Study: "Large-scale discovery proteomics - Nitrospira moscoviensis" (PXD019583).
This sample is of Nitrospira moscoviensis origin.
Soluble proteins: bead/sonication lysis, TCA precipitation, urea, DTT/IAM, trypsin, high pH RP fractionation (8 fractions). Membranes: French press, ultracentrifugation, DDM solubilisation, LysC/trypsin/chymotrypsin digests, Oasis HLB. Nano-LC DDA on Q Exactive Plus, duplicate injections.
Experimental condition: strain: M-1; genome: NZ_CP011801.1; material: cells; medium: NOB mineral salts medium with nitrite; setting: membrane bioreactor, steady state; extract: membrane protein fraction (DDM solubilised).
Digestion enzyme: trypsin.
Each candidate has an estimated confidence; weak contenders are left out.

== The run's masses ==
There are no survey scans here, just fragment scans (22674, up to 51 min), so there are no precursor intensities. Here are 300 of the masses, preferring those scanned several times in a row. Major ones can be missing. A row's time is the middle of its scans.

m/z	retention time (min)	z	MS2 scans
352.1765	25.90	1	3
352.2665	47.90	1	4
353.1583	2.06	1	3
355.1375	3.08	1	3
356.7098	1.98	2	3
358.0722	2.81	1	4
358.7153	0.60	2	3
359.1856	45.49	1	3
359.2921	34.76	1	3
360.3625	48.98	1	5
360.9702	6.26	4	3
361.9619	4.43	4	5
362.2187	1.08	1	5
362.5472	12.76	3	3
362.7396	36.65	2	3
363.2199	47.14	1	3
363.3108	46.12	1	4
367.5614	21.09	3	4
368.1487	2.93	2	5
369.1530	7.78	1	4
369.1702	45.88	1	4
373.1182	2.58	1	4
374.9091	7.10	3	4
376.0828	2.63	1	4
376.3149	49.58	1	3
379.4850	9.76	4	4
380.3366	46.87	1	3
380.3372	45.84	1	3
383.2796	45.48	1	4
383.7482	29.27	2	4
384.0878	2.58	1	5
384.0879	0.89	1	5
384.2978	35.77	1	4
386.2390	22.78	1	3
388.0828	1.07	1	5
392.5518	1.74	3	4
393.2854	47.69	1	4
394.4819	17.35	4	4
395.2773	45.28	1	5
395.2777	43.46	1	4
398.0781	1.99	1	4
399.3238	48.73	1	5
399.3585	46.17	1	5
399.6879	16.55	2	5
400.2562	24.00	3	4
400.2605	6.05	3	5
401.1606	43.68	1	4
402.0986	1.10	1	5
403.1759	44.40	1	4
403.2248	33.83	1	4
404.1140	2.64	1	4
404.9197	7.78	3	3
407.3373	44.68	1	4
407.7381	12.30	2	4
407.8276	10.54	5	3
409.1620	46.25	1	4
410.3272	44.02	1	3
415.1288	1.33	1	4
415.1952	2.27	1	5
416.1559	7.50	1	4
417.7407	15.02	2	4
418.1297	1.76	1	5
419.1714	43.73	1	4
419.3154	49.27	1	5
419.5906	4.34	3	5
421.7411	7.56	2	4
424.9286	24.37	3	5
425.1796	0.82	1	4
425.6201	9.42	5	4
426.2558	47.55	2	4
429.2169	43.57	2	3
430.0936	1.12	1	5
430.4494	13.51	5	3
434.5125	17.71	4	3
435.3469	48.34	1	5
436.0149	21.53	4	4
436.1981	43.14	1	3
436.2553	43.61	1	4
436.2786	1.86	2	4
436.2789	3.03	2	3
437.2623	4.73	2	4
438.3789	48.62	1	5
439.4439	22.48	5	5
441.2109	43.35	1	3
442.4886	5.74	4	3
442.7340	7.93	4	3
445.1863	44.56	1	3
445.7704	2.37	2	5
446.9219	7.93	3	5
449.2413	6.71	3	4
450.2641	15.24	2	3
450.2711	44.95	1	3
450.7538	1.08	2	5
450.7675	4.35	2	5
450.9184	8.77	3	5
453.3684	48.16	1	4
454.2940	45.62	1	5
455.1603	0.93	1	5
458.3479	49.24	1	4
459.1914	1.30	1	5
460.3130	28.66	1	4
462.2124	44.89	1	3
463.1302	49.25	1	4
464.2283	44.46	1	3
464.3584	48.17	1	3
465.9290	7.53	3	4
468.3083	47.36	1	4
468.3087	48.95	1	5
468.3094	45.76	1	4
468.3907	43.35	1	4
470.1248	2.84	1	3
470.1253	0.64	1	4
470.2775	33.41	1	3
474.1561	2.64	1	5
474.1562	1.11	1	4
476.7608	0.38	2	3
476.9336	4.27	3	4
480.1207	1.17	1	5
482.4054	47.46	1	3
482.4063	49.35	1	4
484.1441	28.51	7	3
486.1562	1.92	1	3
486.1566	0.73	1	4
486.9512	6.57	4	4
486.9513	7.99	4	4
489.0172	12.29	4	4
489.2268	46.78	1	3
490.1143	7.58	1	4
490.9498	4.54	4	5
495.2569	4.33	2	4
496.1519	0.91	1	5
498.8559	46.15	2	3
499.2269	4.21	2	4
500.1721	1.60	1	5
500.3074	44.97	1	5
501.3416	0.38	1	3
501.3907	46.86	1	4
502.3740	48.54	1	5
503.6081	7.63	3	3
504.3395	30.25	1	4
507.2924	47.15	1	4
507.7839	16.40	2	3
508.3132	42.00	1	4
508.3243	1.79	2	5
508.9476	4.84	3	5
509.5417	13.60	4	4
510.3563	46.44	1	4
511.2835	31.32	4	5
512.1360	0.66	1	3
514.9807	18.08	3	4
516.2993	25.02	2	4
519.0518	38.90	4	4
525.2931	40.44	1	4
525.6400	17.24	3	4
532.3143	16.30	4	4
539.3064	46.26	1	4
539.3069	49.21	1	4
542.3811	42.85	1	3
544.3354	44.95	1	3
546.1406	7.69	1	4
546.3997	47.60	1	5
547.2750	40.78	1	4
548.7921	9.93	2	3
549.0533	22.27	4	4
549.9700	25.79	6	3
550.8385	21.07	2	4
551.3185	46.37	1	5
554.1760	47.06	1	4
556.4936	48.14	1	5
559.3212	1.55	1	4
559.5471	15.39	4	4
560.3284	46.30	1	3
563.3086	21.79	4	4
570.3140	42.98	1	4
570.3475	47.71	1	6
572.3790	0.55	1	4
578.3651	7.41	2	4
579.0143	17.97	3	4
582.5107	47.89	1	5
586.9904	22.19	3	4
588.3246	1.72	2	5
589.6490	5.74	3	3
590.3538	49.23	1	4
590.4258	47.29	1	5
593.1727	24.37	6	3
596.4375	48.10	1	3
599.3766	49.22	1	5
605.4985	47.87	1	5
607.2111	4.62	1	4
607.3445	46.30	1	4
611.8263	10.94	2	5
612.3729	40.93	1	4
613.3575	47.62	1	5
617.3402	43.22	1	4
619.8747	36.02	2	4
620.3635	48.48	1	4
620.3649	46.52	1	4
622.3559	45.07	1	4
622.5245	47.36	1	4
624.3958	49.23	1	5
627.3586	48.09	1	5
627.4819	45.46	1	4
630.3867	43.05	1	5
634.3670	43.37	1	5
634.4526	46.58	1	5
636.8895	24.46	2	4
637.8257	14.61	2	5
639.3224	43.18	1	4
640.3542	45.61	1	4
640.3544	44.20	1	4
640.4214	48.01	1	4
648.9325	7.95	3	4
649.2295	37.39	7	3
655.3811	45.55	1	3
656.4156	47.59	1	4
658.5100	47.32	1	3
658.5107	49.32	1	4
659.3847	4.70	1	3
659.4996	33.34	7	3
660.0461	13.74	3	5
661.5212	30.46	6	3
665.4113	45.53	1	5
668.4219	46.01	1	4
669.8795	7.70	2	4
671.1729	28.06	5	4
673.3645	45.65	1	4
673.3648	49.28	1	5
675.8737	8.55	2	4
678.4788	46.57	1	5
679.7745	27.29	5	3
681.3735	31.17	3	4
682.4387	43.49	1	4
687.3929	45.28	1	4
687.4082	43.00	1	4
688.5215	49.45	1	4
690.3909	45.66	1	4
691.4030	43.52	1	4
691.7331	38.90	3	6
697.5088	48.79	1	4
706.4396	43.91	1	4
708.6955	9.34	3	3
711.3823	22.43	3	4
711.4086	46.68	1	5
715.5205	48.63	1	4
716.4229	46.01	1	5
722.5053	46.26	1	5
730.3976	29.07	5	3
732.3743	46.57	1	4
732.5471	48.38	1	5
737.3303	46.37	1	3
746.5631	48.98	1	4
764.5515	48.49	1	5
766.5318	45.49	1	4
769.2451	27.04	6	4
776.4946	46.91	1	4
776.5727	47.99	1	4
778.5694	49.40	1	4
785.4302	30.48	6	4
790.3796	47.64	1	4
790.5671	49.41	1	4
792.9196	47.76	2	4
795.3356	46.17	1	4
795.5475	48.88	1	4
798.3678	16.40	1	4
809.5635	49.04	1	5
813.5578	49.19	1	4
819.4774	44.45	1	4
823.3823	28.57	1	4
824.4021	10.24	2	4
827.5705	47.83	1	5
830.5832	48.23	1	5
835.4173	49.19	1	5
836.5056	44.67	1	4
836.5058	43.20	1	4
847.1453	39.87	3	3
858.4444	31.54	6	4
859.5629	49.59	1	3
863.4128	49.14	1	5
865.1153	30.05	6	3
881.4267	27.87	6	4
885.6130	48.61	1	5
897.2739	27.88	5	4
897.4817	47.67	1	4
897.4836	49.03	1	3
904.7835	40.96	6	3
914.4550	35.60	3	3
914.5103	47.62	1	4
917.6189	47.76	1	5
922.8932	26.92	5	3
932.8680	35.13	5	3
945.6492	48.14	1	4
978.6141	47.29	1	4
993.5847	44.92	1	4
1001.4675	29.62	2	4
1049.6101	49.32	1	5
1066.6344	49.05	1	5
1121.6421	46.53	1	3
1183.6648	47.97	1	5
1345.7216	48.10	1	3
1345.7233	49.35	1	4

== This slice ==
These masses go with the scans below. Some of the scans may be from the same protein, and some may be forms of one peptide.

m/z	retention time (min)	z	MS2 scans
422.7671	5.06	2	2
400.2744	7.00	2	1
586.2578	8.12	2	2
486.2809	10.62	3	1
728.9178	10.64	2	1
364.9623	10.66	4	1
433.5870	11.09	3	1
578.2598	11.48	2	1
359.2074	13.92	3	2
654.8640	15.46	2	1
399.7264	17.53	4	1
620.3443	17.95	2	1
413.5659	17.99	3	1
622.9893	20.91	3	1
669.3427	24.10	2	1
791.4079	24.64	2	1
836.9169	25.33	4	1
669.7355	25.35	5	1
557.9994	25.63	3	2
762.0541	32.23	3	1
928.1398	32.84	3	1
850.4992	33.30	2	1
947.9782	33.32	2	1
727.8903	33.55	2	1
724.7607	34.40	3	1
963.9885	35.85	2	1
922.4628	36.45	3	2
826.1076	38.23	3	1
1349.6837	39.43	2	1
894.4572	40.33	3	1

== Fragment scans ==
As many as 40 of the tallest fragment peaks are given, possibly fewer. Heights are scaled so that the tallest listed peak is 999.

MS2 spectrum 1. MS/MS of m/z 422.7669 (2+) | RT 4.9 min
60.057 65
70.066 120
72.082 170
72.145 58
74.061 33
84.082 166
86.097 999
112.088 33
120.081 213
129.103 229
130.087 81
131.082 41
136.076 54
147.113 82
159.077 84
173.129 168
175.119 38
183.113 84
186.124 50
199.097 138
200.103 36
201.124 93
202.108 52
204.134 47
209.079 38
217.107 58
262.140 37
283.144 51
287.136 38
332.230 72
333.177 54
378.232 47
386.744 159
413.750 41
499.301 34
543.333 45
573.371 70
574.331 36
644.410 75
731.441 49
Possible peptides:
* LSAGALK(+57.02)K - 0.75
* another sequence or form - 0.25
Source protein: Putative dihem cytochrome c (NITMOv2_3642, A0A0K2GGR8), if the peptide is right
Fragment assignments: imm. K-NH3 (84.08) | imm. L/I (86.10) | y1-H2O (129.10) | y1-NH3 (130.09) | int. SA-CO (131.08) | y1 (147.11) | int. SA (159.08) | a2 (173.13) | b2-H2O (183.11) | int. AGA (200.10) | b2 (201.12) | int. SAGA (287.14) | y2 (332.23) | y5 (573.37) | y6 (644.41) | y7 (731.44)

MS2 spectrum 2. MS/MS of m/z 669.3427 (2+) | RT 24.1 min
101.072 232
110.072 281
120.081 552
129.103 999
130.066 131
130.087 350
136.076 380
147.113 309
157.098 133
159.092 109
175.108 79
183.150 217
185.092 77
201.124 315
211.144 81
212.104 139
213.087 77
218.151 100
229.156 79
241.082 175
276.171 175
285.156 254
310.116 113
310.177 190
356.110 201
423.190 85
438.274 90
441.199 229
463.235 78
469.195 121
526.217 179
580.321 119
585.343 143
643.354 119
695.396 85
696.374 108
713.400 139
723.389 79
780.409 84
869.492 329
Possible peptides:
* (-17.03)-QEDIGVQFKYK - 0.99
Source protein: Putative Quinol-cytochrome c reductase, FeS subunit, modulated with PRC-barrel (Modular protein) (NITMOv2_0734, A0A0K2G8A8)
Fragment assignments: imm. Q (101.07) | imm. F (120.08) | y1-H2O (129.10) | y1-NH3 (130.09) | imm. Y (136.08) | y1 (147.11) | int. GV (157.10) | a2 (213.09) | b2 (241.08) | int. FK (276.17) | int. GVQ (285.16) | y2 (310.18) | b3 (356.11) | y3 (438.27) | a4 (441.20) | b4 (469.20) | b5 (526.22) | y4 (585.34) | y5-NH3 (696.37) | y5 (713.40) | y7 (869.49)

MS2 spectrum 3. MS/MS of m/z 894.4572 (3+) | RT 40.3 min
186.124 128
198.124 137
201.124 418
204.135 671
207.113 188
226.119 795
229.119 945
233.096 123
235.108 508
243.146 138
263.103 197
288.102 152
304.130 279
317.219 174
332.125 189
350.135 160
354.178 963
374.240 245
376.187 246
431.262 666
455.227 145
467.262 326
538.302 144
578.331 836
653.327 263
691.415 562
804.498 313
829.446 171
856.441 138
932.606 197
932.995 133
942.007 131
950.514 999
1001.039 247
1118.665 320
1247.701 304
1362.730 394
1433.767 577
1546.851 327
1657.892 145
Possible peptides:
* LDFSSMTPQQLADEGEKIIFGGIGK - 0.99
Source protein: Putative dihem cytochrome c (NITMOv2_3642, A0A0K2GGR8)
Fragment assignments: y2-H2O (186.12) | int. PQ-CO (198.12) | a2 (201.12) | y2 (204.14) | int. FS-CO (207.11) | int. PQ (226.12) | b2 (229.12) | int. MT (233.10) | int. FS (235.11) | int. DF (263.10) | y3 (317.22) | int. DFS-H2O (332.13) | int. DFS (350.14) | int. PQQ (354.18) | y4 (374.24) | b3 (376.19) | y5 (431.26) | int. TPQQ (455.23) | int. PQQL (467.26) | int. PQQLA (538.30) | y6 (578.33) | int. PQQLAD (653.33) | y7 (691.42) | y8 (804.50) | y16-NH3^2 (829.45) | y18-NH3^2 (942.01) | y18^2 (950.51) | y19^2 (1001.04) | y11 (1118.67) | y12 (1247.70) | y13 (1362.73) | y14 (1433.77) | y15 (1546.85) | y16-NH3 (1657.89)

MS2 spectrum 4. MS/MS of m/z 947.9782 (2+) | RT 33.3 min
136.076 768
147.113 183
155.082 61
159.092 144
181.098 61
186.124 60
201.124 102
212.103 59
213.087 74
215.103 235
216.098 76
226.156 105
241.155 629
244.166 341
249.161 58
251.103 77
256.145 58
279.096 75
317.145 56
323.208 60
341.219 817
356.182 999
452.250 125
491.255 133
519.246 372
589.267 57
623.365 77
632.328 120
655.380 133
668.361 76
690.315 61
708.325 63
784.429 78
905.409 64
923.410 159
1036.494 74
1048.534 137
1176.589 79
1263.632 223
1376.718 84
Possible peptides:
* (+27.99)-IVDYLSQTYEGKEPPK - 0.90
Source protein: Putative dihem cytochrome c (NITMOv2_3642, A0A0K2GGR8)
Fragment assignments: imm. Y (136.08) | y1 (147.11) | int. GK (186.12) | int. LS (201.12) | int. VD (215.10) | int. SQ (216.10) | y2-H2O (226.16) | b2 (241.16) | y2 (244.17) | int. DY-CO (251.10) | int. DY (279.10) | int. SQT (317.15) | y3-H2O (323.21) | y3 (341.22) | b3 (356.18) | y4-H2O (452.25) | a4 (491.26) | b4 (519.25) | b5 (632.33) | y6 (655.38) | y7 (784.43) | y9 (1048.53) | y10 (1176.59) | y11 (1263.63) | y12 (1376.72)

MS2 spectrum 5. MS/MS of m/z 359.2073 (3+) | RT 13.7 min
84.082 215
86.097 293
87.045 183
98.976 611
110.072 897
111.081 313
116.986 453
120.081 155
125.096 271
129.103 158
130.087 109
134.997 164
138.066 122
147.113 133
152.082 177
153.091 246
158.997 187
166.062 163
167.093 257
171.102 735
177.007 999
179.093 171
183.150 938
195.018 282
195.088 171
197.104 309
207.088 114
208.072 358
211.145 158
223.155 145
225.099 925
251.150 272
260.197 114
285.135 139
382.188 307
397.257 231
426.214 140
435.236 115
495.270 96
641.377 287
Possible peptides:
* SHPLPFHLK - 0.99
Source protein: DUF481 domain-containing protein (NITMOv2_0200, A0A0K2G6T4)
Fragment assignments: imm. K-NH3 (84.08) | imm. L/I (86.10) | imm. H (110.07) | imm. F (120.08) | y1-H2O (129.10) | y1-NH3 (130.09) | y1 (147.11) | a2 (197.10) | b2-H2O (207.09) | b2 (225.10) | y2 (260.20) | int. PFH (382.19) | y3 (397.26) | b4 (435.24) | int. LPFH (495.27) | y5 (641.38)

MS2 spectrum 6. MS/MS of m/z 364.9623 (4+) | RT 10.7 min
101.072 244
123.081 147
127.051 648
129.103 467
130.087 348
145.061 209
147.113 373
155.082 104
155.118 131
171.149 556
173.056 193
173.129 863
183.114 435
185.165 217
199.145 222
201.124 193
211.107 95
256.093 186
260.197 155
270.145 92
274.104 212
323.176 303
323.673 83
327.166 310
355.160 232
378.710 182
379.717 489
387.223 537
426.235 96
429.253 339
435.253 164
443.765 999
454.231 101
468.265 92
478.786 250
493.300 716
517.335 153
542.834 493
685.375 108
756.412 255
Possible peptides:
* GDTVVVIAGRERGK - 0.99
Source protein: Large ribosomal subunit protein uL24 (rplX, A0A0K2G9M7)
Fragment assignments: y1-H2O (129.10) | y1-NH3 (130.09) | a2 (145.06) | y1 (147.11) | int. VV-CO (171.15) | b2 (173.06) | int. TV-CO (173.13) | int. TV-H2O (183.11) | int. VV (199.15) | int. TV (201.12) | b3-H2O (256.09) | b3 (274.10) | b4-H2O (355.16) | y7-NH3^2 (378.71) | y7^2 (387.22) | y8-NH3^2 (435.25) | y8^2 (443.77) | b5-H2O (454.23) | y9^2 (493.30) | y10^2 (542.83) | y6-NH3 (685.38) | y7-NH3 (756.41)

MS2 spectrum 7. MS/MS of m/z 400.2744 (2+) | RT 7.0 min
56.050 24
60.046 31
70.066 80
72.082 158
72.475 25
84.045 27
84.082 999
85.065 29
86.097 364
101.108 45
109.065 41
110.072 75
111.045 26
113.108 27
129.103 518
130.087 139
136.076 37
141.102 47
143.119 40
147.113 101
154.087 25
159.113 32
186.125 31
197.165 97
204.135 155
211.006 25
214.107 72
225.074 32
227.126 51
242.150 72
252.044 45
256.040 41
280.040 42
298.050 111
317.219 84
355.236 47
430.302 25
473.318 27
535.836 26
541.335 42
Possible peptides: unknown

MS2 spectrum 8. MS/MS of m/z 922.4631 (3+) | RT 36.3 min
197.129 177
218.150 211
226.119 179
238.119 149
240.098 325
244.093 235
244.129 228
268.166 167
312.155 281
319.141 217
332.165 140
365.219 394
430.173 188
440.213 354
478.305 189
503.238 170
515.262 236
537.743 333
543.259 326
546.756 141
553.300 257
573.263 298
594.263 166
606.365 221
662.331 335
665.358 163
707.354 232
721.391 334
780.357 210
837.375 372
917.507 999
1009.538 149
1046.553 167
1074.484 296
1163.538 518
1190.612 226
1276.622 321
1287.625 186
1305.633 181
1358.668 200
Possible peptides:
* (-17.03)-QQEDKPAGPASALLADGSEPVDQIFAK - 0.99
Source protein: Putative dihem cytochrome c (NITMOv2_3642, A0A0K2GGR8)
Fragment assignments: int. PV (197.13) | y2 (218.15) | int. PAG (226.12) | b2 (240.10) | int. DQ (244.09) | int. DK (244.13) | int. PVD (312.16) | y3 (365.22) | int. PVDQ (440.21) | y4 (478.31) | b10^2 (503.24) | y9-NH3^2 (515.26) | b11-H2O^2 (537.74) | b11^2 (546.76) | int. PVDQI (553.30) | b12-H2O^2 (573.26) | b5-H2O (594.26) | y5 (606.37) | y6 (721.39) | b7 (780.36) | b8 (837.38) | y8 (917.51) | y9 (1046.55) | b11-H2O (1074.48) | b12 (1163.54) | y11 (1190.61) | b13 (1276.62) | y12-H2O (1287.63) | y12 (1305.63) | y13-H2O (1358.67)

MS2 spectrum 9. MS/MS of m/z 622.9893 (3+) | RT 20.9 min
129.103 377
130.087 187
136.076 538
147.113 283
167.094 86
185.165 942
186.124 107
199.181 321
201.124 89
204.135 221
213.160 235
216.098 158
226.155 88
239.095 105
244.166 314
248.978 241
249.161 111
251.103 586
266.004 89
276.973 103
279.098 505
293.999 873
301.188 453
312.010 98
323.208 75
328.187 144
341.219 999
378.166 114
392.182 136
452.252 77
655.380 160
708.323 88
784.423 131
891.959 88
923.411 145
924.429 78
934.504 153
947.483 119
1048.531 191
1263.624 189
Compared with scan 4, this peptide measures about 28.00 Da lighter. Recurring here: scan 4's y1, y2, y3, y6, y7, y9 and y11. Shifted by that mass: scan 4's b2 to 213.16, b3 to 328.19.
Possible peptides:
* IVDYLSQTYEGKEPPK - 0.99
Source protein: Putative dihem cytochrome c (NITMOv2_3642, A0A0K2GGR8)
Fragment assignments: y1-H2O (129.10) | y1-NH3 (130.09) | imm. Y (136.08) | y1 (147.11) | a2 (185.17) | int. GK (186.12) | int. LS (201.12) | b2 (213.16) | int. SQ (216.10) | y2-H2O (226.16) | y2 (244.17) | int. DY-CO (251.10) | int. DY (279.10) | y3-H2O (323.21) | b3 (328.19) | y3 (341.22) | int. VDY (378.17) | int. DYL (392.18) | y4-H2O (452.25) | y6 (655.38) | y7 (784.42) | y8 (947.48) | y9 (1048.53) | y11 (1263.62)

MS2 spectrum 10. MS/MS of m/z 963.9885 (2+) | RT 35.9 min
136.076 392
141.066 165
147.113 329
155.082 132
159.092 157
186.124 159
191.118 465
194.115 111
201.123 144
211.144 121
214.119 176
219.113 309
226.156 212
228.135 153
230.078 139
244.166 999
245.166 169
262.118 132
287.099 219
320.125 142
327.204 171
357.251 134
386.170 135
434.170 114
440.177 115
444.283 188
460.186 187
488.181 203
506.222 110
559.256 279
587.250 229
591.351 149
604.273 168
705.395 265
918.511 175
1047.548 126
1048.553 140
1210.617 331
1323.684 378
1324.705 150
Possible peptides:
* AFGDNVLYENVNFSLPK - 0.99
Source protein: Energy-dependent translational throttle protein EttA (yjjK, A0A0K2GK24)
Fragment assignments: imm. Y (136.08) | y1 (147.11) | int. NV-CO (186.12) | a2 (191.12) | int. SL (201.12) | int. LP (211.14) | int. NV (214.12) | b2 (219.11) | y2-H2O (226.16) | int. DN (230.08) | y2 (244.17) | int. NF (262.12) | int. GDN (287.10) | int. FGD (320.13) | int. NVL (327.20) | y3 (357.25) | int. GDNV (386.17) | int. FGDN (434.17) | y4 (444.28) | b5-NH3 (488.18) | int. YENV (506.22) | b6-NH3 (587.25) | y5 (591.35) | b6 (604.27) | y6 (705.40) | y8 (918.51) | y9 (1047.55) | y9 13C (1048.55) | y10 (1210.62)

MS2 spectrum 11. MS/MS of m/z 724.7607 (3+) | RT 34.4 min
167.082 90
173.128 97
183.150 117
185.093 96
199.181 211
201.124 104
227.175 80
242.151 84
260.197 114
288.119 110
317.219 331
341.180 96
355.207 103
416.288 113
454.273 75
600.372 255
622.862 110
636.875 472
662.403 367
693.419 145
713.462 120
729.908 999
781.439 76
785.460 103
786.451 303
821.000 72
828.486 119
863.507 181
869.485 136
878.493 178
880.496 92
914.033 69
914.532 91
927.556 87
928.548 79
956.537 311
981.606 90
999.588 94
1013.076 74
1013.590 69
Possible peptides:
* ADVRRSLVFSLVDLPSVGIK with an M+1 precursor - 0.90
Source protein: Protein TolB (tolB, A0A0K2GGW8)
Fragment assignments: int. PS-H2O (167.08) | int. SL-CO (173.13) | int. PS (185.09) | int. SL (201.12) | y2 (260.20) | y3 (317.22) | int. PSVG (341.18) | y4 (416.29) | y6 (600.37) | b11^2 (622.86) | y18^3 (662.40) | y7 (713.46) | b13^2 (729.91) | b7-NH3 (781.44) | b14^2 (786.45) | y8 (828.49) | b16-H2O^2 (869.49) | b16^2 (878.49) | b8-NH3 (880.50) | y9 (927.56) | b18^2 (956.54) | b19^2 (1013.08)

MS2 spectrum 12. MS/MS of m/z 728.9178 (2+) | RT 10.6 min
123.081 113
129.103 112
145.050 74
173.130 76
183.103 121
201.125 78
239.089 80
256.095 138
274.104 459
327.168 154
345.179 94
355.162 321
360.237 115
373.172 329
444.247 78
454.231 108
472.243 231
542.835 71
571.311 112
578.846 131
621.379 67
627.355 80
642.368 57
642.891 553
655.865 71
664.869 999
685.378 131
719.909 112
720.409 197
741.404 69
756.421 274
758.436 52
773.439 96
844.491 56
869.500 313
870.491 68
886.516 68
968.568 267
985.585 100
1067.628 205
Possible peptides:
* GDTVVVIAGRERGK - 0.99
Source protein: Large ribosomal subunit protein uL24 (rplX, A0A0K2G9M7)
Fragment assignments: y1-H2O (129.10) | int. TV-CO (173.13) | int. TV (201.13) | b3-H2O (256.10) | b3 (274.10) | a4 (345.18) | b4-H2O (355.16) | y3 (360.24) | b4 (373.17) | a5 (444.25) | b5-H2O (454.23) | b5 (472.24) | y10^2 (542.84) | b6 (571.31) | b12^2 (627.36) | y12^2 (642.89) | b13^2 (655.87) | y6-NH3 (685.38) | precursor-H2O^2 (719.91) | precursor-NH3^2 (720.41) | y7-NH3 (756.42) | y7 (773.44) | y8-NH3 (869.50) | y8 (886.52) | b10 (968.57) | y9 (985.59) | y10-NH3 (1067.63)

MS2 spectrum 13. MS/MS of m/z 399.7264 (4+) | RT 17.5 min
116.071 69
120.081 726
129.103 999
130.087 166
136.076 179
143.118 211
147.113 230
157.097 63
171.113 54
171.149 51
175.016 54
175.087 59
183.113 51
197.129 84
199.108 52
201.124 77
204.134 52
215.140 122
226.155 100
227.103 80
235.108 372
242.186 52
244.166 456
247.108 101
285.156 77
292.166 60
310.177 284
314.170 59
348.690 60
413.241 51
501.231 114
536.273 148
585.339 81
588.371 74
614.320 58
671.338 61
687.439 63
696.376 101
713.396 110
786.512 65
Compared with scan 2, this peptide measures about 258.21 Da heavier. Recurring here: scan 2's y1, y2, y4 and y5. Moved by the same mass: scan 2's b3 to 614.32 (b5 here).
Possible peptides:
* IKQEDIGVQFKYK - 0.99
Source protein: Putative Quinol-cytochrome c reductase, FeS subunit, modulated with PRC-barrel (Modular protein) (NITMOv2_0734, A0A0K2G8A8)
Fragment assignments: imm. F (120.08) | y1-H2O (129.10) | y1-NH3 (130.09) | imm. Y (136.08) | y1 (147.11) | b2 (242.19) | int. GVQ (285.16) | y2-H2O (292.17) | y2 (310.18) | y5-NH3^2 (348.69) | int. KQED (501.23) | y4 (585.34) | b5 (614.32) | y5-NH3 (696.38) | y5 (713.40)

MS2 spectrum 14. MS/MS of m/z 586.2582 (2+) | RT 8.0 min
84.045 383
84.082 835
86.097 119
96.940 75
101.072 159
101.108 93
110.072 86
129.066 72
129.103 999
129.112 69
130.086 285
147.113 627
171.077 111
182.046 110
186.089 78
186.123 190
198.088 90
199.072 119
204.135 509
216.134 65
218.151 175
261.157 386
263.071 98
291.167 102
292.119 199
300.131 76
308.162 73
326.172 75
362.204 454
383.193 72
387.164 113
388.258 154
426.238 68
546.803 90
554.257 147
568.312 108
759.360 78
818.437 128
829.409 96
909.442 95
Possible peptides:
* DM(+15.99)EFRDASGK - 0.98
Source protein: Putative Quinol-cytochrome c reductase, FeS subunit, modulated with PRC-barrel (Modular protein) (NITMOv2_0734, A0A0K2G8A8)
Fragment assignments: imm. E-H2O (84.05) | imm. K-NH3 (84.08) | imm. K (101.11) | y1-H2O (129.10) | y1-NH3 (130.09) | y1 (147.11) | y2-H2O (186.12) | b2-CH4SO (199.07) | y2 (204.14) | b2 (263.07) | y3 (291.17) | y6-H2O^2 (308.16) | y4 (362.20) | precursor-CH4SO^2 (554.26) | y8 (909.44)

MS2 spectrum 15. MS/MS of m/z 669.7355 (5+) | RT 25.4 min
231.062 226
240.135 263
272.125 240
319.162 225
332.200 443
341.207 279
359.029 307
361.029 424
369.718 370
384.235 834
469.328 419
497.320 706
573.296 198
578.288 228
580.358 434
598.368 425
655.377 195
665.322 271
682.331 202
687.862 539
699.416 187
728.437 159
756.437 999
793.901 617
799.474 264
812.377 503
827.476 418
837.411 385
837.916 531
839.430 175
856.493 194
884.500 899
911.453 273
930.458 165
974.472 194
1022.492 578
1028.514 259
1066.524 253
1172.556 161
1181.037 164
Possible peptides:
* RVQLTTGAGVDDSPSWSPDGRHLVFSSTADGK with an M+1 precursor - 0.99
Source protein: Protein TolB (tolB, A0A0K2GGW8)
Fragment assignments: int. DD (231.06) | int. GVD (272.13) | y3 (319.16) | b6-H2O^2 (341.21) | b7-H2O^2 (369.72) | b3 (384.24) | a4 (469.33) | b4 (497.32) | y6 (578.29) | b5-H2O (580.36) | b5 (598.37) | y7 (665.32) | y13^2 (687.86) | b6 (699.42) | b7 (756.44) | y15^2 (793.90) | a8 (799.47) | y8 (812.38) | b8 (827.48) | y16^2 (837.41) | y16^2 13C (837.92) | b9 (884.50) | y9 (911.45) | y17^2 (930.46) | y19^2 (1022.49) | b31^3 (1066.52) | y22^2 (1181.04)

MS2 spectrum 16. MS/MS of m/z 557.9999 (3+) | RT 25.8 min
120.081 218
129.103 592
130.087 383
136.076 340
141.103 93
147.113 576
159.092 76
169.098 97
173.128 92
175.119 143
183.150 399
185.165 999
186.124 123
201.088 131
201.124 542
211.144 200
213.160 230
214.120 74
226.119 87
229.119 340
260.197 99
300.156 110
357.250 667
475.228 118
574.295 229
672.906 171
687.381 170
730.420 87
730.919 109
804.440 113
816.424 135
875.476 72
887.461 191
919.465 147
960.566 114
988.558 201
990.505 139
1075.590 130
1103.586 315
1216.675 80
Possible peptides:
* VLDGPAPRPLDALPIK - 0.90
Source protein: Putative Quinol-cytochrome c reductase, FeS subunit, modulated with PRC-barrel (Modular protein) (NITMOv2_0734, A0A0K2G8A8)
Fragment assignments: y1-H2O (129.10) | y1-NH3 (130.09) | y1 (147.11) | a2 (185.17) | b2 (213.16) | int. GPA (226.12) | y2 (260.20) | int. LDA (300.16) | y3 (357.25) | y13^2 (672.91) | y14^2 (730.42) | y14^2 13C (730.92)

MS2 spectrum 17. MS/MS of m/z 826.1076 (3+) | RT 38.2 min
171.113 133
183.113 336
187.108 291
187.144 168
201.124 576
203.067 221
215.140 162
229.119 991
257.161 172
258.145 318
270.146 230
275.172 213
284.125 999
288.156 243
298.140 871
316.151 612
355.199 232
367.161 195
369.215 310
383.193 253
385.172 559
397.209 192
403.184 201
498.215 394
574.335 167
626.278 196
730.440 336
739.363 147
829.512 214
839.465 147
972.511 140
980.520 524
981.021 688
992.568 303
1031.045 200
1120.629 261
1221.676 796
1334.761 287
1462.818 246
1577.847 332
Possible peptides:
* IDSVTPADVDQITQYVRWLQK with an M+1 precursor - 0.99
Source protein: Putative Cytochrome c (NITMOv2_1146, A0A0K2GAE6)
Fragment assignments: int. SV (187.11) | int. IT-CO (187.14) | a2 (201.12) | int. DS (203.07) | int. IT (215.14) | b2 (229.12) | y2-H2O (257.16) | y2-NH3 (258.15) | int. TPA (270.15) | y2 (275.17) | int. PAD (284.13) | a3 (288.16) | b3-H2O (298.14) | b3 (316.15) | int. VTPA (369.22) | int. PADV (383.19) | int. TPAD (385.17) | b4-H2O (397.21) | int. DSVT (403.18) | y4 (574.34) | int. PADVDQ (626.28) | y5 (730.44) | y6 (829.51) | y16^2 (980.52) | y16^2 13C (981.02) | y7 (992.57) | y17^2 (1031.05) | y8 (1120.63) | y9 (1221.68) | y10 (1334.76) | y11 (1462.82) | y12 (1577.85)

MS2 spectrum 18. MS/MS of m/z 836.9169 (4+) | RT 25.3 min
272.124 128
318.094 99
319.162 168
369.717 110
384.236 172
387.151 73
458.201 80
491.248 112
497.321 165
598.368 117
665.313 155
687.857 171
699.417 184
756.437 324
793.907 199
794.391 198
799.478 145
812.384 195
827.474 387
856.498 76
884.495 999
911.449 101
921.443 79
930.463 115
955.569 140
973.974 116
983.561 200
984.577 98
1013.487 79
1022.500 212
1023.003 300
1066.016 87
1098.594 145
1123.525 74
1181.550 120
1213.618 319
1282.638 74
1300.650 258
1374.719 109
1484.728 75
Possible peptides:
* RVQLTTGAGVDDSPSWSPDGRHLVFSSTADGK with an M+1 precursor - 0.99
Source protein: Protein TolB (tolB, A0A0K2GGW8)
Fragment assignments: int. GVD (272.12) | int. DDS (318.09) | y3 (319.16) | b7-H2O^2 (369.72) | b3 (384.24) | int. GVDD (387.15) | int. SPSW (458.20) | y5 (491.25) | b4 (497.32) | b5 (598.37) | y7 (665.31) | y13^2 (687.86) | b6 (699.42) | b7 (756.44) | y15^2 (793.91) | a8 (799.48) | y8 (812.38) | b8 (827.47) | a9 (856.50) | b9 (884.50) | y9 (911.45) | y17^2 (930.46) | a10 (955.57) | y18^2 (973.97) | b10 (983.56) | y19-H2O^2 (1013.49) | y19^2 (1022.50) | y19^2 13C (1023.00) | y20^2 (1066.02) | b11 (1098.59) | y21^2 (1123.53) | b12 (1213.62) | b13-H2O (1282.64) | b13 (1300.65) | y13 (1374.72) | b15 (1484.73)

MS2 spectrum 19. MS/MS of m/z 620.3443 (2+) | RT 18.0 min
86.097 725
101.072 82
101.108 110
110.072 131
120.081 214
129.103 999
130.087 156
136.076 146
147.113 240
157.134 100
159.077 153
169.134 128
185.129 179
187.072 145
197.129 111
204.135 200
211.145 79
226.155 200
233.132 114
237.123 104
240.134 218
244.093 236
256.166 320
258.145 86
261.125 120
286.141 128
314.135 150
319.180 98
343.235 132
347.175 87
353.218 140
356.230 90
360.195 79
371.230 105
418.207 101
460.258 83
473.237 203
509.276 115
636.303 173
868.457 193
Possible peptides:
* KEIPYVAFSGK with an M+1 precursor - 0.99
Source protein: Putative Quinol-cytochrome c reductase, FeS subunit, modulated with PRC-barrel (Modular protein) (NITMOv2_0734, A0A0K2G8A8)
Fragment assignments: imm. L/I (86.10) | a1 (101.11) | imm. F (120.08) | y1-H2O (129.10) | y1-NH3 (130.09) | imm. Y (136.08) | y1 (147.11) | y2 (204.14) | b2-H2O (240.13) | b2 (258.15) | a3 (343.24) | b3-H2O (353.22) | int. PYV (360.20) | b3 (371.23) | y5 (509.28) | y8 (868.46)

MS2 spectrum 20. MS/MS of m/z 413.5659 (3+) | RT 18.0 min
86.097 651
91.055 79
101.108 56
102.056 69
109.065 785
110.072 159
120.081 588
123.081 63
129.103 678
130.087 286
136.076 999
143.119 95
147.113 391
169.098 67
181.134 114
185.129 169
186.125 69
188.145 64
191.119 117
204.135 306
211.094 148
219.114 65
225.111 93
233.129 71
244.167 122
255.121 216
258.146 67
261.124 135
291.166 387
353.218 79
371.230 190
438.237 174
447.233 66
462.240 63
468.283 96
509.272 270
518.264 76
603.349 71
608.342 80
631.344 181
Possible peptides:
* KEIPYVAFSGK - 0.99
Source protein: Putative Quinol-cytochrome c reductase, FeS subunit, modulated with PRC-barrel (Modular protein) (NITMOv2_0734, A0A0K2G8A8)
Fragment assignments: imm. L/I (86.10) | a1 (101.11) | imm. E (102.06) | imm. F (120.08) | y1-H2O (129.10) | y1-NH3 (130.09) | imm. Y (136.08) | y1 (147.11) | y2-H2O (186.13) | int. AF-CO (191.12) | y2 (204.14) | int. AF (219.11) | int. PY-CO (233.13) | b2 (258.15) | int. PY (261.12) | y3 (291.17) | b3-H2O (353.22) | b3 (371.23) | y4 (438.24) | b4 (468.28) | y5 (509.27) | a5 (603.35) | y6 (608.34) | b5 (631.34)

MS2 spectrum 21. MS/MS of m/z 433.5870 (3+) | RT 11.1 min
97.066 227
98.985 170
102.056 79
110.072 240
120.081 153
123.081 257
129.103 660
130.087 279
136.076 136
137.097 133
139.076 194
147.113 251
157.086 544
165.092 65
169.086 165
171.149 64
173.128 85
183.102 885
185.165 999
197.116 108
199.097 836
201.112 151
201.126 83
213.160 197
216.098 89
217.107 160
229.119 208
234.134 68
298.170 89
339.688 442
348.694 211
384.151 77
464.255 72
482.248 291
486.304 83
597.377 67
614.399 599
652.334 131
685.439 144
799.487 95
Possible peptides:
* LVEGTNAPTRLK - 0.90
Source protein: Putative dihem cytochrome c (NITMOv2_3642, A0A0K2GGR8)
Fragment assignments: imm. E (102.06) | y1-H2O (129.10) | y1-NH3 (130.09) | y1 (147.11) | a2 (185.17) | b2 (213.16) | y5-NH3 (597.38) | y5 (614.40) | y6 (685.44) | y7 (799.49)

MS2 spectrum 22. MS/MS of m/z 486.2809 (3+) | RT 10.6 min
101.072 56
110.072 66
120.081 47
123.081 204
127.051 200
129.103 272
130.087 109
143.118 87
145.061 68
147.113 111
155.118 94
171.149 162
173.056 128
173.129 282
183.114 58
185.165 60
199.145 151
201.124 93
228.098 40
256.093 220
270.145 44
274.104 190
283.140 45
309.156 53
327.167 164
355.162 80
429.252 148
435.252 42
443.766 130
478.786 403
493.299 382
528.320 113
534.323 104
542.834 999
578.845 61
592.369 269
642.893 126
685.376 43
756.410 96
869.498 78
The same neutral mass as scan 12, at another charge and at about the same time. Shared peaks include scan 12's b3, y10^2 and y12^2.
Possible peptides:
* GDTVVVIAGRERGK - 0.90
Source protein: Large ribosomal subunit protein uL24 (rplX, A0A0K2G9M7)
Fragment assignments: y1-H2O (129.10) | y1-NH3 (130.09) | a2 (145.06) | y1 (147.11) | int. VV-CO (171.15) | b2 (173.06) | int. TV-CO (173.13) | int. TV-H2O (183.11) | int. VV (199.15) | int. TV (201.12) | b3-H2O (256.09) | b3 (274.10) | b4-H2O (355.16) | y8-NH3^2 (435.25) | y8^2 (443.77) | y9^2 (493.30) | y10-NH3^2 (534.32) | y10^2 (542.83) | y11^2 (592.37) | y12^2 (642.89) | y6-NH3 (685.38) | y7-NH3 (756.41) | y8-NH3 (869.50)

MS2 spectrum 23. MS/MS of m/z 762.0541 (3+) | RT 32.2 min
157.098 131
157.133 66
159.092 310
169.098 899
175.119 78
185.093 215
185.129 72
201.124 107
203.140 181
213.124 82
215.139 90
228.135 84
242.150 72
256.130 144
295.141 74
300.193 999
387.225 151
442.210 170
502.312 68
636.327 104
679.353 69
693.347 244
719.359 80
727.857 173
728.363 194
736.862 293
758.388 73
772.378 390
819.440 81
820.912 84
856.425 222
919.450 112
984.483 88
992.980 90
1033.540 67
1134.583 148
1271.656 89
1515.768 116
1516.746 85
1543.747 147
Possible peptides:
* DLERITFTGTHNSAPAWSPAL - 0.99
Source protein: Protein TolB (tolB, A0A0K2GGW8)
Fragment assignments: int. SP-CO (157.10) | imm. W (159.09) | int. AP (169.10) | int. SP (185.09) | y2-H2O (185.13) | a2 (201.12) | y2 (203.14) | int. IT (215.14) | int. SAP (256.13) | y3 (300.19) | y4 (387.23) | int. PAWS (442.21) | b11^2 (636.33) | b12^2 (693.35) | b13-H2O^2 (727.86) | b13-H2O^2 13C (728.36) | b13^2 (736.86) | b14^2 (772.38) | b15^2 (820.91) | b16^2 (856.43) | b18^2 (992.98) | b9 (1033.54) | b10 (1134.58) | b11 (1271.66) | a14 (1515.77) | b14 (1543.75)

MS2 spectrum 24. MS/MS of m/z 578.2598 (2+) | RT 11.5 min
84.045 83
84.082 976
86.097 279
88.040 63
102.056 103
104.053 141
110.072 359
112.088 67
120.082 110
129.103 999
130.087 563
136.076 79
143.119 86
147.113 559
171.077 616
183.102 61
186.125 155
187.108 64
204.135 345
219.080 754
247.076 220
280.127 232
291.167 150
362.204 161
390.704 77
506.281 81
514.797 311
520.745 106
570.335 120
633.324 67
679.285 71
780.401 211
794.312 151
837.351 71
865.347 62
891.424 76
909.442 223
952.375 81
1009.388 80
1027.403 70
Relative to scan 14, the neutral mass is about 16.00 Da lighter. Recurring here: scan 14's y1, y2, y3, y4 and y8. Shifted by that mass: scan 14's b2 to 247.08.
Possible peptides:
* DMEFRDASGK - 0.99
Source protein: Putative Quinol-cytochrome c reductase, FeS subunit, modulated with PRC-barrel (Modular protein) (NITMOv2_0734, A0A0K2G8A8)
Fragment assignments: imm. E-H2O (84.05) | imm. K-NH3 (84.08) | a1 (88.04) | imm. E (102.06) | imm. M (104.05) | imm. R-NH3 (112.09) | imm. F (120.08) | y1-H2O (129.10) | y1-NH3 (130.09) | y1 (147.11) | y2-H2O (186.13) | y2-NH3 (187.11) | y2 (204.14) | a2 (219.08) | b2 (247.08) | y3 (291.17) | y4 (362.20) | y7^2 (390.70) | y9^2 (520.75) | b5 (679.29) | y7 (780.40) | b6 (794.31) | a7 (837.35) | b7 (865.35) | y8-H2O (891.42) | y8 (909.44) | b8 (952.38)

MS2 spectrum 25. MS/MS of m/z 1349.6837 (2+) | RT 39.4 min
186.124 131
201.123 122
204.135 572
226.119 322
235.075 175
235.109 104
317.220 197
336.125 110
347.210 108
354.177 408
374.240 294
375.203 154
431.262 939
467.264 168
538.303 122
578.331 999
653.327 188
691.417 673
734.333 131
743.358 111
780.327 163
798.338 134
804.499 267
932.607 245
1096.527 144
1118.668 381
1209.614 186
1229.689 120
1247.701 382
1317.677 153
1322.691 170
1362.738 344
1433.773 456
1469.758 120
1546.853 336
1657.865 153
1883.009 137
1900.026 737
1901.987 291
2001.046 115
Possible peptides:
* LDFSSM(+15.99)TPQQLADEGEKIIFGGIGK with an M+1 precursor - 0.99
Source protein: Putative dihem cytochrome c (NITMOv2_3642, A0A0K2GGR8)
Fragment assignments: y2-H2O (186.12) | a2 (201.12) | y2 (204.14) | int. PQ (226.12) | int. SM(+15.99) (235.08) | int. FS (235.11) | y3 (317.22) | int. SM(+15.99)T (336.13) | int. PQQ (354.18) | y4 (374.24) | int. IFGG (375.20) | y5 (431.26) | int. PQQL (467.26) | int. PQQLA (538.30) | y6 (578.33) | int. PQQLAD (653.33) | y7 (691.42) | b7-CH4SO (734.33) | b7-H2O (780.33) | b7 (798.34) | y8 (804.50) | y9 (932.61) | y11 (1118.67) | y12-H2O (1229.69) | y12 (1247.70) | y13 (1362.74) | y14 (1433.77) | y15 (1546.85) | y18-NH3 (1883.01) | y18 (1900.03)

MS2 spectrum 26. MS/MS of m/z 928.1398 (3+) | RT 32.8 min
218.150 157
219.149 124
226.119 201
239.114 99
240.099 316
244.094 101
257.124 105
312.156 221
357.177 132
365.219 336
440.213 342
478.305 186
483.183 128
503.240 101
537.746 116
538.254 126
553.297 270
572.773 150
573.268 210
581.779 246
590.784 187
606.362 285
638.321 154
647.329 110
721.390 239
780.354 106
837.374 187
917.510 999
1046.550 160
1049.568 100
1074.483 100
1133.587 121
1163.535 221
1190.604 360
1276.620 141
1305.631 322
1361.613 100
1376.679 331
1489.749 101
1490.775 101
Compared with scan 8, the neutral mass is about 17.03 Da heavier. Shared peaks include scan 8's y3, y4, y5, y6, y8, y9, y11 and y12. Moved by the same mass: that scan's b2 to 257.12.
Possible peptides:
* QQEDKPAGPASALLADGSEPVDQIFAK - 0.99
Source protein: Putative dihem cytochrome c (NITMOv2_3642, A0A0K2GGR8)
Fragment assignments: y2 (218.15) | int. PAG (226.12) | b2-H2O (239.11) | b2-NH3 (240.10) | int. DQ (244.09) | b2 (257.12) | int. PVD (312.16) | int. DQI (357.18) | y3 (365.22) | int. PVDQ (440.21) | y4 (478.31) | b4-H2O (483.18) | b10-NH3^2 (503.24) | int. PVDQI (553.30) | b12-H2O^2 (581.78) | b12^2 (590.78) | y5 (606.36) | b13-H2O^2 (638.32) | b13^2 (647.33) | y6 (721.39) | b7-NH3 (780.35) | b8-NH3 (837.37) | y8 (917.51) | y9 (1046.55) | y10 (1133.59) | b12-NH3 (1163.54) | y11 (1190.60) | b13-NH3 (1276.62) | y12 (1305.63) | y13 (1376.68) | y14 (1489.75)

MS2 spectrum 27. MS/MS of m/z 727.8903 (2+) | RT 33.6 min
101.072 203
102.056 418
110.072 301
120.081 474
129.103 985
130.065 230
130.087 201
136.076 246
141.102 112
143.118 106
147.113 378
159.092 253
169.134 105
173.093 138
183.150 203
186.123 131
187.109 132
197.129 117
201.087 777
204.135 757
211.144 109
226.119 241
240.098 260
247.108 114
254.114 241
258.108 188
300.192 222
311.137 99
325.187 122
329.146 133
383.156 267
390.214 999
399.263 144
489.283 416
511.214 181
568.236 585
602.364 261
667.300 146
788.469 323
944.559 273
Possible peptides:
* (-17.03)-QAAEQGVSVIVWGK - 0.99
Source protein: Protein TolB (tolB, A0A0K2GGW8)
Fragment assignments: imm. Q (101.07) | imm. E (102.06) | y1-H2O (129.10) | y1-NH3 (130.09) | y1 (147.11) | imm. W (159.09) | int. AE-CO (173.09) | y2-H2O (186.12) | y2-NH3 (187.11) | int. AE (201.09) | y2 (204.14) | a3 (226.12) | int. EQ-H2O (240.10) | b3 (254.11) | int. EQ (258.11) | int. SVI (300.19) | int. AEQ-H2O (311.14) | int. AEQ (329.15) | b4 (383.16) | y3 (390.21) | int. VSVI (399.26) | y4 (489.28) | b5 (511.21) | b6 (568.24) | y5 (602.36) | b7 (667.30) | y7 (788.47) | y9 (944.56)

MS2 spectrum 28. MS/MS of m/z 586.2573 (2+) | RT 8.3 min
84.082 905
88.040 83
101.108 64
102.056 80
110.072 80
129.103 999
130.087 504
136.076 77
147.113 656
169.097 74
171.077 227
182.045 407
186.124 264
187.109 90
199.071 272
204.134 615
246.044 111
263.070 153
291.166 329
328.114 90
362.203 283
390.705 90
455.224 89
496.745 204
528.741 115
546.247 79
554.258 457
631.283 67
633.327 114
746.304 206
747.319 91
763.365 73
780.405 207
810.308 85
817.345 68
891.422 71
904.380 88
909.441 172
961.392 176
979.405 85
The same precursor as scan 14 and at about the same time. The peaks in common include that scan's b2, y1, y2, y3, y4 and y8.
Possible peptides:
* DM(+15.99)EFRDASGK - 0.99
Source protein: Putative Quinol-cytochrome c reductase, FeS subunit, modulated with PRC-barrel (Modular protein) (NITMOv2_0734, A0A0K2G8A8)
Fragment assignments: imm. K-NH3 (84.08) | a1 (88.04) | imm. K (101.11) | imm. E (102.06) | y1-H2O (129.10) | y1-NH3 (130.09) | y1 (147.11) | y2-H2O (186.12) | y2-NH3 (187.11) | b2-CH4SO (199.07) | y2 (204.13) | b2 (263.07) | y3 (291.17) | b3-CH4SO (328.11) | y4 (362.20) | y7^2 (390.71) | y8^2 (455.22) | y9-CH4SO^2 (496.75) | y9^2 (528.74) | precursor-CH4SO^2 (554.26) | b5-CH4SO (631.28) | y6 (633.33) | y7-NH3 (763.37) | y7 (780.41) | b6 (810.31) | b7-CH4SO (817.35) | y8-H2O (891.42) | b8-CH4SO (904.38) | y8 (909.44)

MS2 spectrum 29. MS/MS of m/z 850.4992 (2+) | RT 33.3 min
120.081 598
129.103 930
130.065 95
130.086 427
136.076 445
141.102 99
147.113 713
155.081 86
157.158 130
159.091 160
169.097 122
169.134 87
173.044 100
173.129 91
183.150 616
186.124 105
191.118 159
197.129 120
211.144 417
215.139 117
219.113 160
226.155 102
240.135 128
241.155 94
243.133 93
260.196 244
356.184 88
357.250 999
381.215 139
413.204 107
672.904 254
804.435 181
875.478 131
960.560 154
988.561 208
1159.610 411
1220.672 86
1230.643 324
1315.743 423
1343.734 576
Relative to scan 16, this peptide measures about 28.01 Da heavier. Recurring here: that scan's y1, y2, y3 and y13^2.
Possible peptides:
* (+27.99)-VLDGPAPRPLDALPIK - 0.85
* another sequence or form - 0.15
Source protein: Putative Quinol-cytochrome c reductase, FeS subunit, modulated with PRC-barrel (Modular protein) (NITMOv2_0734, A0A0K2G8A8)
Fragment assignments: y1-H2O (129.10) | y1-NH3 (130.09) | int. PA-CO (141.10) | y1 (147.11) | int. GP (155.08) | int. PA (169.10) | int. PL-CO (183.15) | int. PL (211.14) | b2 (241.16) | y2 (260.20) | b3 (356.18) | y3 (357.25) | b4 (413.20) | y13^2 (672.90) | b11 (1159.61) | b12 (1230.64) | a13 (1315.74) | b13 (1343.73)

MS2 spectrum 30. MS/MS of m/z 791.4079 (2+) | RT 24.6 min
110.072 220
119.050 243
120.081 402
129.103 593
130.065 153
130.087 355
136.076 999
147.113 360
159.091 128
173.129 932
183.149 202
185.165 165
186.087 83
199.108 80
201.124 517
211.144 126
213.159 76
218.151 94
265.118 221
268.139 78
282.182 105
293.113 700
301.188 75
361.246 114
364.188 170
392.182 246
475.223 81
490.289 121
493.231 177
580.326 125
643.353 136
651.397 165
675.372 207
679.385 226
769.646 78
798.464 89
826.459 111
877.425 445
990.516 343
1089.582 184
Possible peptides:
* TVYEVISDGQETIK - 0.99
Source protein: Energy-dependent translational throttle protein EttA (yjjK, A0A0K2GK24)
Fragment assignments: y1-H2O (129.10) | y1-NH3 (130.09) | imm. Y (136.08) | y1 (147.11) | a2 (173.13) | int. VI-CO (185.17) | int. GQ (186.09) | b2 (201.12) | int. VI (213.16) | int. YE-CO (265.12) | int. YE (293.11) | y3 (361.25) | b3 (364.19) | int. VYE (392.18) | b4-H2O (475.22) | y4 (490.29) | b4 (493.23) | y6 (675.37) | y8 (877.43) | y9 (990.52) | y10 (1089.58)

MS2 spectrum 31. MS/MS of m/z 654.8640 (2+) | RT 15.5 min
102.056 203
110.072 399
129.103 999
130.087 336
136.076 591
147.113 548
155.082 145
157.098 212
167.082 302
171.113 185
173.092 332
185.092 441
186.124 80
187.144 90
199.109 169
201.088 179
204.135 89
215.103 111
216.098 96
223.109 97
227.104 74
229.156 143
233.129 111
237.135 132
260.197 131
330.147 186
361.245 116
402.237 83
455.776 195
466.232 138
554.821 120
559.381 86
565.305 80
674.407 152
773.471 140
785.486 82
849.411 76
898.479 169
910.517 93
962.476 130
Possible peptides:
* AEPTHVDVVTLK - 0.99
Source protein: DUF481 domain-containing protein (NITMOv2_0200, A0A0K2G6T4)
Fragment assignments: imm. E (102.06) | imm. H (110.07) | y1-H2O (129.10) | y1-NH3 (130.09) | y1 (147.11) | a2 (173.09) | b2 (201.09) | y2 (260.20) | y3 (361.25) | y8^2 (455.78) | y10^2 (554.82) | y5 (559.38) | y6 (674.41) | y7 (773.47) | b8 (849.41)

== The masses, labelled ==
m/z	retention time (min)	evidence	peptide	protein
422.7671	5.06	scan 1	LSAGALK(+57.02)K (uncertain)	Putative dihem cytochrome c (A0A0K2GGR8), if the peptide is right
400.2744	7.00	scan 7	unknown	-
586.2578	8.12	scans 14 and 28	DM(+15.99)EFRDASGK	Putative Quinol-cytochrome c reductase, FeS subunit, modulated with PRC-barrel (Modular protein) (A0A0K2G8A8)
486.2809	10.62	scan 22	GDTVVVIAGRERGK	rplX
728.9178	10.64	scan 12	GDTVVVIAGRERGK	rplX
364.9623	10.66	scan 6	GDTVVVIAGRERGK	rplX
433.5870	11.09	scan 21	LVEGTNAPTRLK	Putative dihem cytochrome c (A0A0K2GGR8)
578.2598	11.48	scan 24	DMEFRDASGK	Putative Quinol-cytochrome c reductase, FeS subunit, modulated with PRC-barrel (Modular protein) (A0A0K2G8A8)
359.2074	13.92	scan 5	SHPLPFHLK	DUF481 domain-containing protein (A0A0K2G6T4)
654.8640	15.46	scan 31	AEPTHVDVVTLK	DUF481 domain-containing protein (A0A0K2G6T4)
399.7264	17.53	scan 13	IKQEDIGVQFKYK	Putative Quinol-cytochrome c reductase, FeS subunit, modulated with PRC-barrel (Modular protein) (A0A0K2G8A8)
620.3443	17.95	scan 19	KEIPYVAFSGK with an M+1 precursor	Putative Quinol-cytochrome c reductase, FeS subunit, modulated with PRC-barrel (Modular protein) (A0A0K2G8A8)
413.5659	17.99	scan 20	KEIPYVAFSGK	Putative Quinol-cytochrome c reductase, FeS subunit, modulated with PRC-barrel (Modular protein) (A0A0K2G8A8)
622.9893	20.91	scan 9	IVDYLSQTYEGKEPPK	Putative dihem cytochrome c (A0A0K2GGR8)
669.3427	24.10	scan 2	(-17.03)-QEDIGVQFKYK	Putative Quinol-cytochrome c reductase, FeS subunit, modulated with PRC-barrel (Modular protein) (A0A0K2G8A8)
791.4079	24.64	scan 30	TVYEVISDGQETIK	yjjK
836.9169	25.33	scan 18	RVQLTTGAGVDDSPSWSPDGRHLVFSSTADGK with an M+1 precursor	tolB
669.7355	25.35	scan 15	RVQLTTGAGVDDSPSWSPDGRHLVFSSTADGK with an M+1 precursor	tolB
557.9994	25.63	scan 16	VLDGPAPRPLDALPIK	Putative Quinol-cytochrome c reductase, FeS subunit, modulated with PRC-barrel (Modular protein) (A0A0K2G8A8)
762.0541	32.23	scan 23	DLERITFTGTHNSAPAWSPAL	tolB
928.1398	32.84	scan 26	QQEDKPAGPASALLADGSEPVDQIFAK	Putative dihem cytochrome c (A0A0K2GGR8)
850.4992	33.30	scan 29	(+27.99)-VLDGPAPRPLDALPIK	Putative Quinol-cytochrome c reductase, FeS subunit, modulated with PRC-barrel (Modular protein) (A0A0K2G8A8)
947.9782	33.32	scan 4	(+27.99)-IVDYLSQTYEGKEPPK	Putative dihem cytochrome c (A0A0K2GGR8)
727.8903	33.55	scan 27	(-17.03)-QAAEQGVSVIVWGK	tolB
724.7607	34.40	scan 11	ADVRRSLVFSLVDLPSVGIK with an M+1 precursor	tolB
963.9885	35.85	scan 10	AFGDNVLYENVNFSLPK	yjjK
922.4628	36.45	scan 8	(-17.03)-QQEDKPAGPASALLADGSEPVDQIFAK	Putative dihem cytochrome c (A0A0K2GGR8)
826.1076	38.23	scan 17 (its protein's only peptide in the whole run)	IDSVTPADVDQITQYVRWLQK with an M+1 precursor	Putative Cytochrome c (A0A0K2GAE6) (rests on one peptide)
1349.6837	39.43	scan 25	LDFSSM(+15.99)TPQQLADEGEKIIFGGIGK with an M+1 precursor	Putative dihem cytochrome c (A0A0K2GGR8)
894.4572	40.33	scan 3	LDFSSMTPQQLADEGEKIIFGGIGK	Putative dihem cytochrome c (A0A0K2GGR8)

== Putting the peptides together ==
- Scans 2, 13, 14, 16, 19, 20, 24, 28 and 29: 5 peptides of Putative Quinol-cytochrome c reductase, FeS subunit, modulated with PRC-barrel (Modular protein) (NITMOv2_0734, A0A0K2G8A8). These scans cover residues 164-176, 211-220, 227-237 and 272-287 of its 312 residues.
- Scans 3, 4, 8, 9, 21, 25 and 26: 4 peptides of Putative dihem cytochrome c (NITMOv2_3642, A0A0K2GGR8). These scans cover residues 130-154, 309-335, 358-369 and 420-435 of its 437 residues. Scan 1 may belong here too.
- Scans 5 and 31: 2 peptides of DUF481 domain-containing protein (NITMOv2_0200, A0A0K2G6T4). These scans cover residues 22-33 and 74-82 of its 356 residues.
- Scans 10 and 30: 2 peptides of Energy-dependent translational throttle protein EttA (yjjK, A0A0K2GK24). These scans cover residues 337-353 and 407-420 of its 560 residues.
- Scans 11, 15, 18, 23 and 27: 4 peptides of Protein TolB (tolB, A0A0K2GGW8). These scans cover residues 66-85, 99-112, 379-410 and 422-442 of its 442 residues.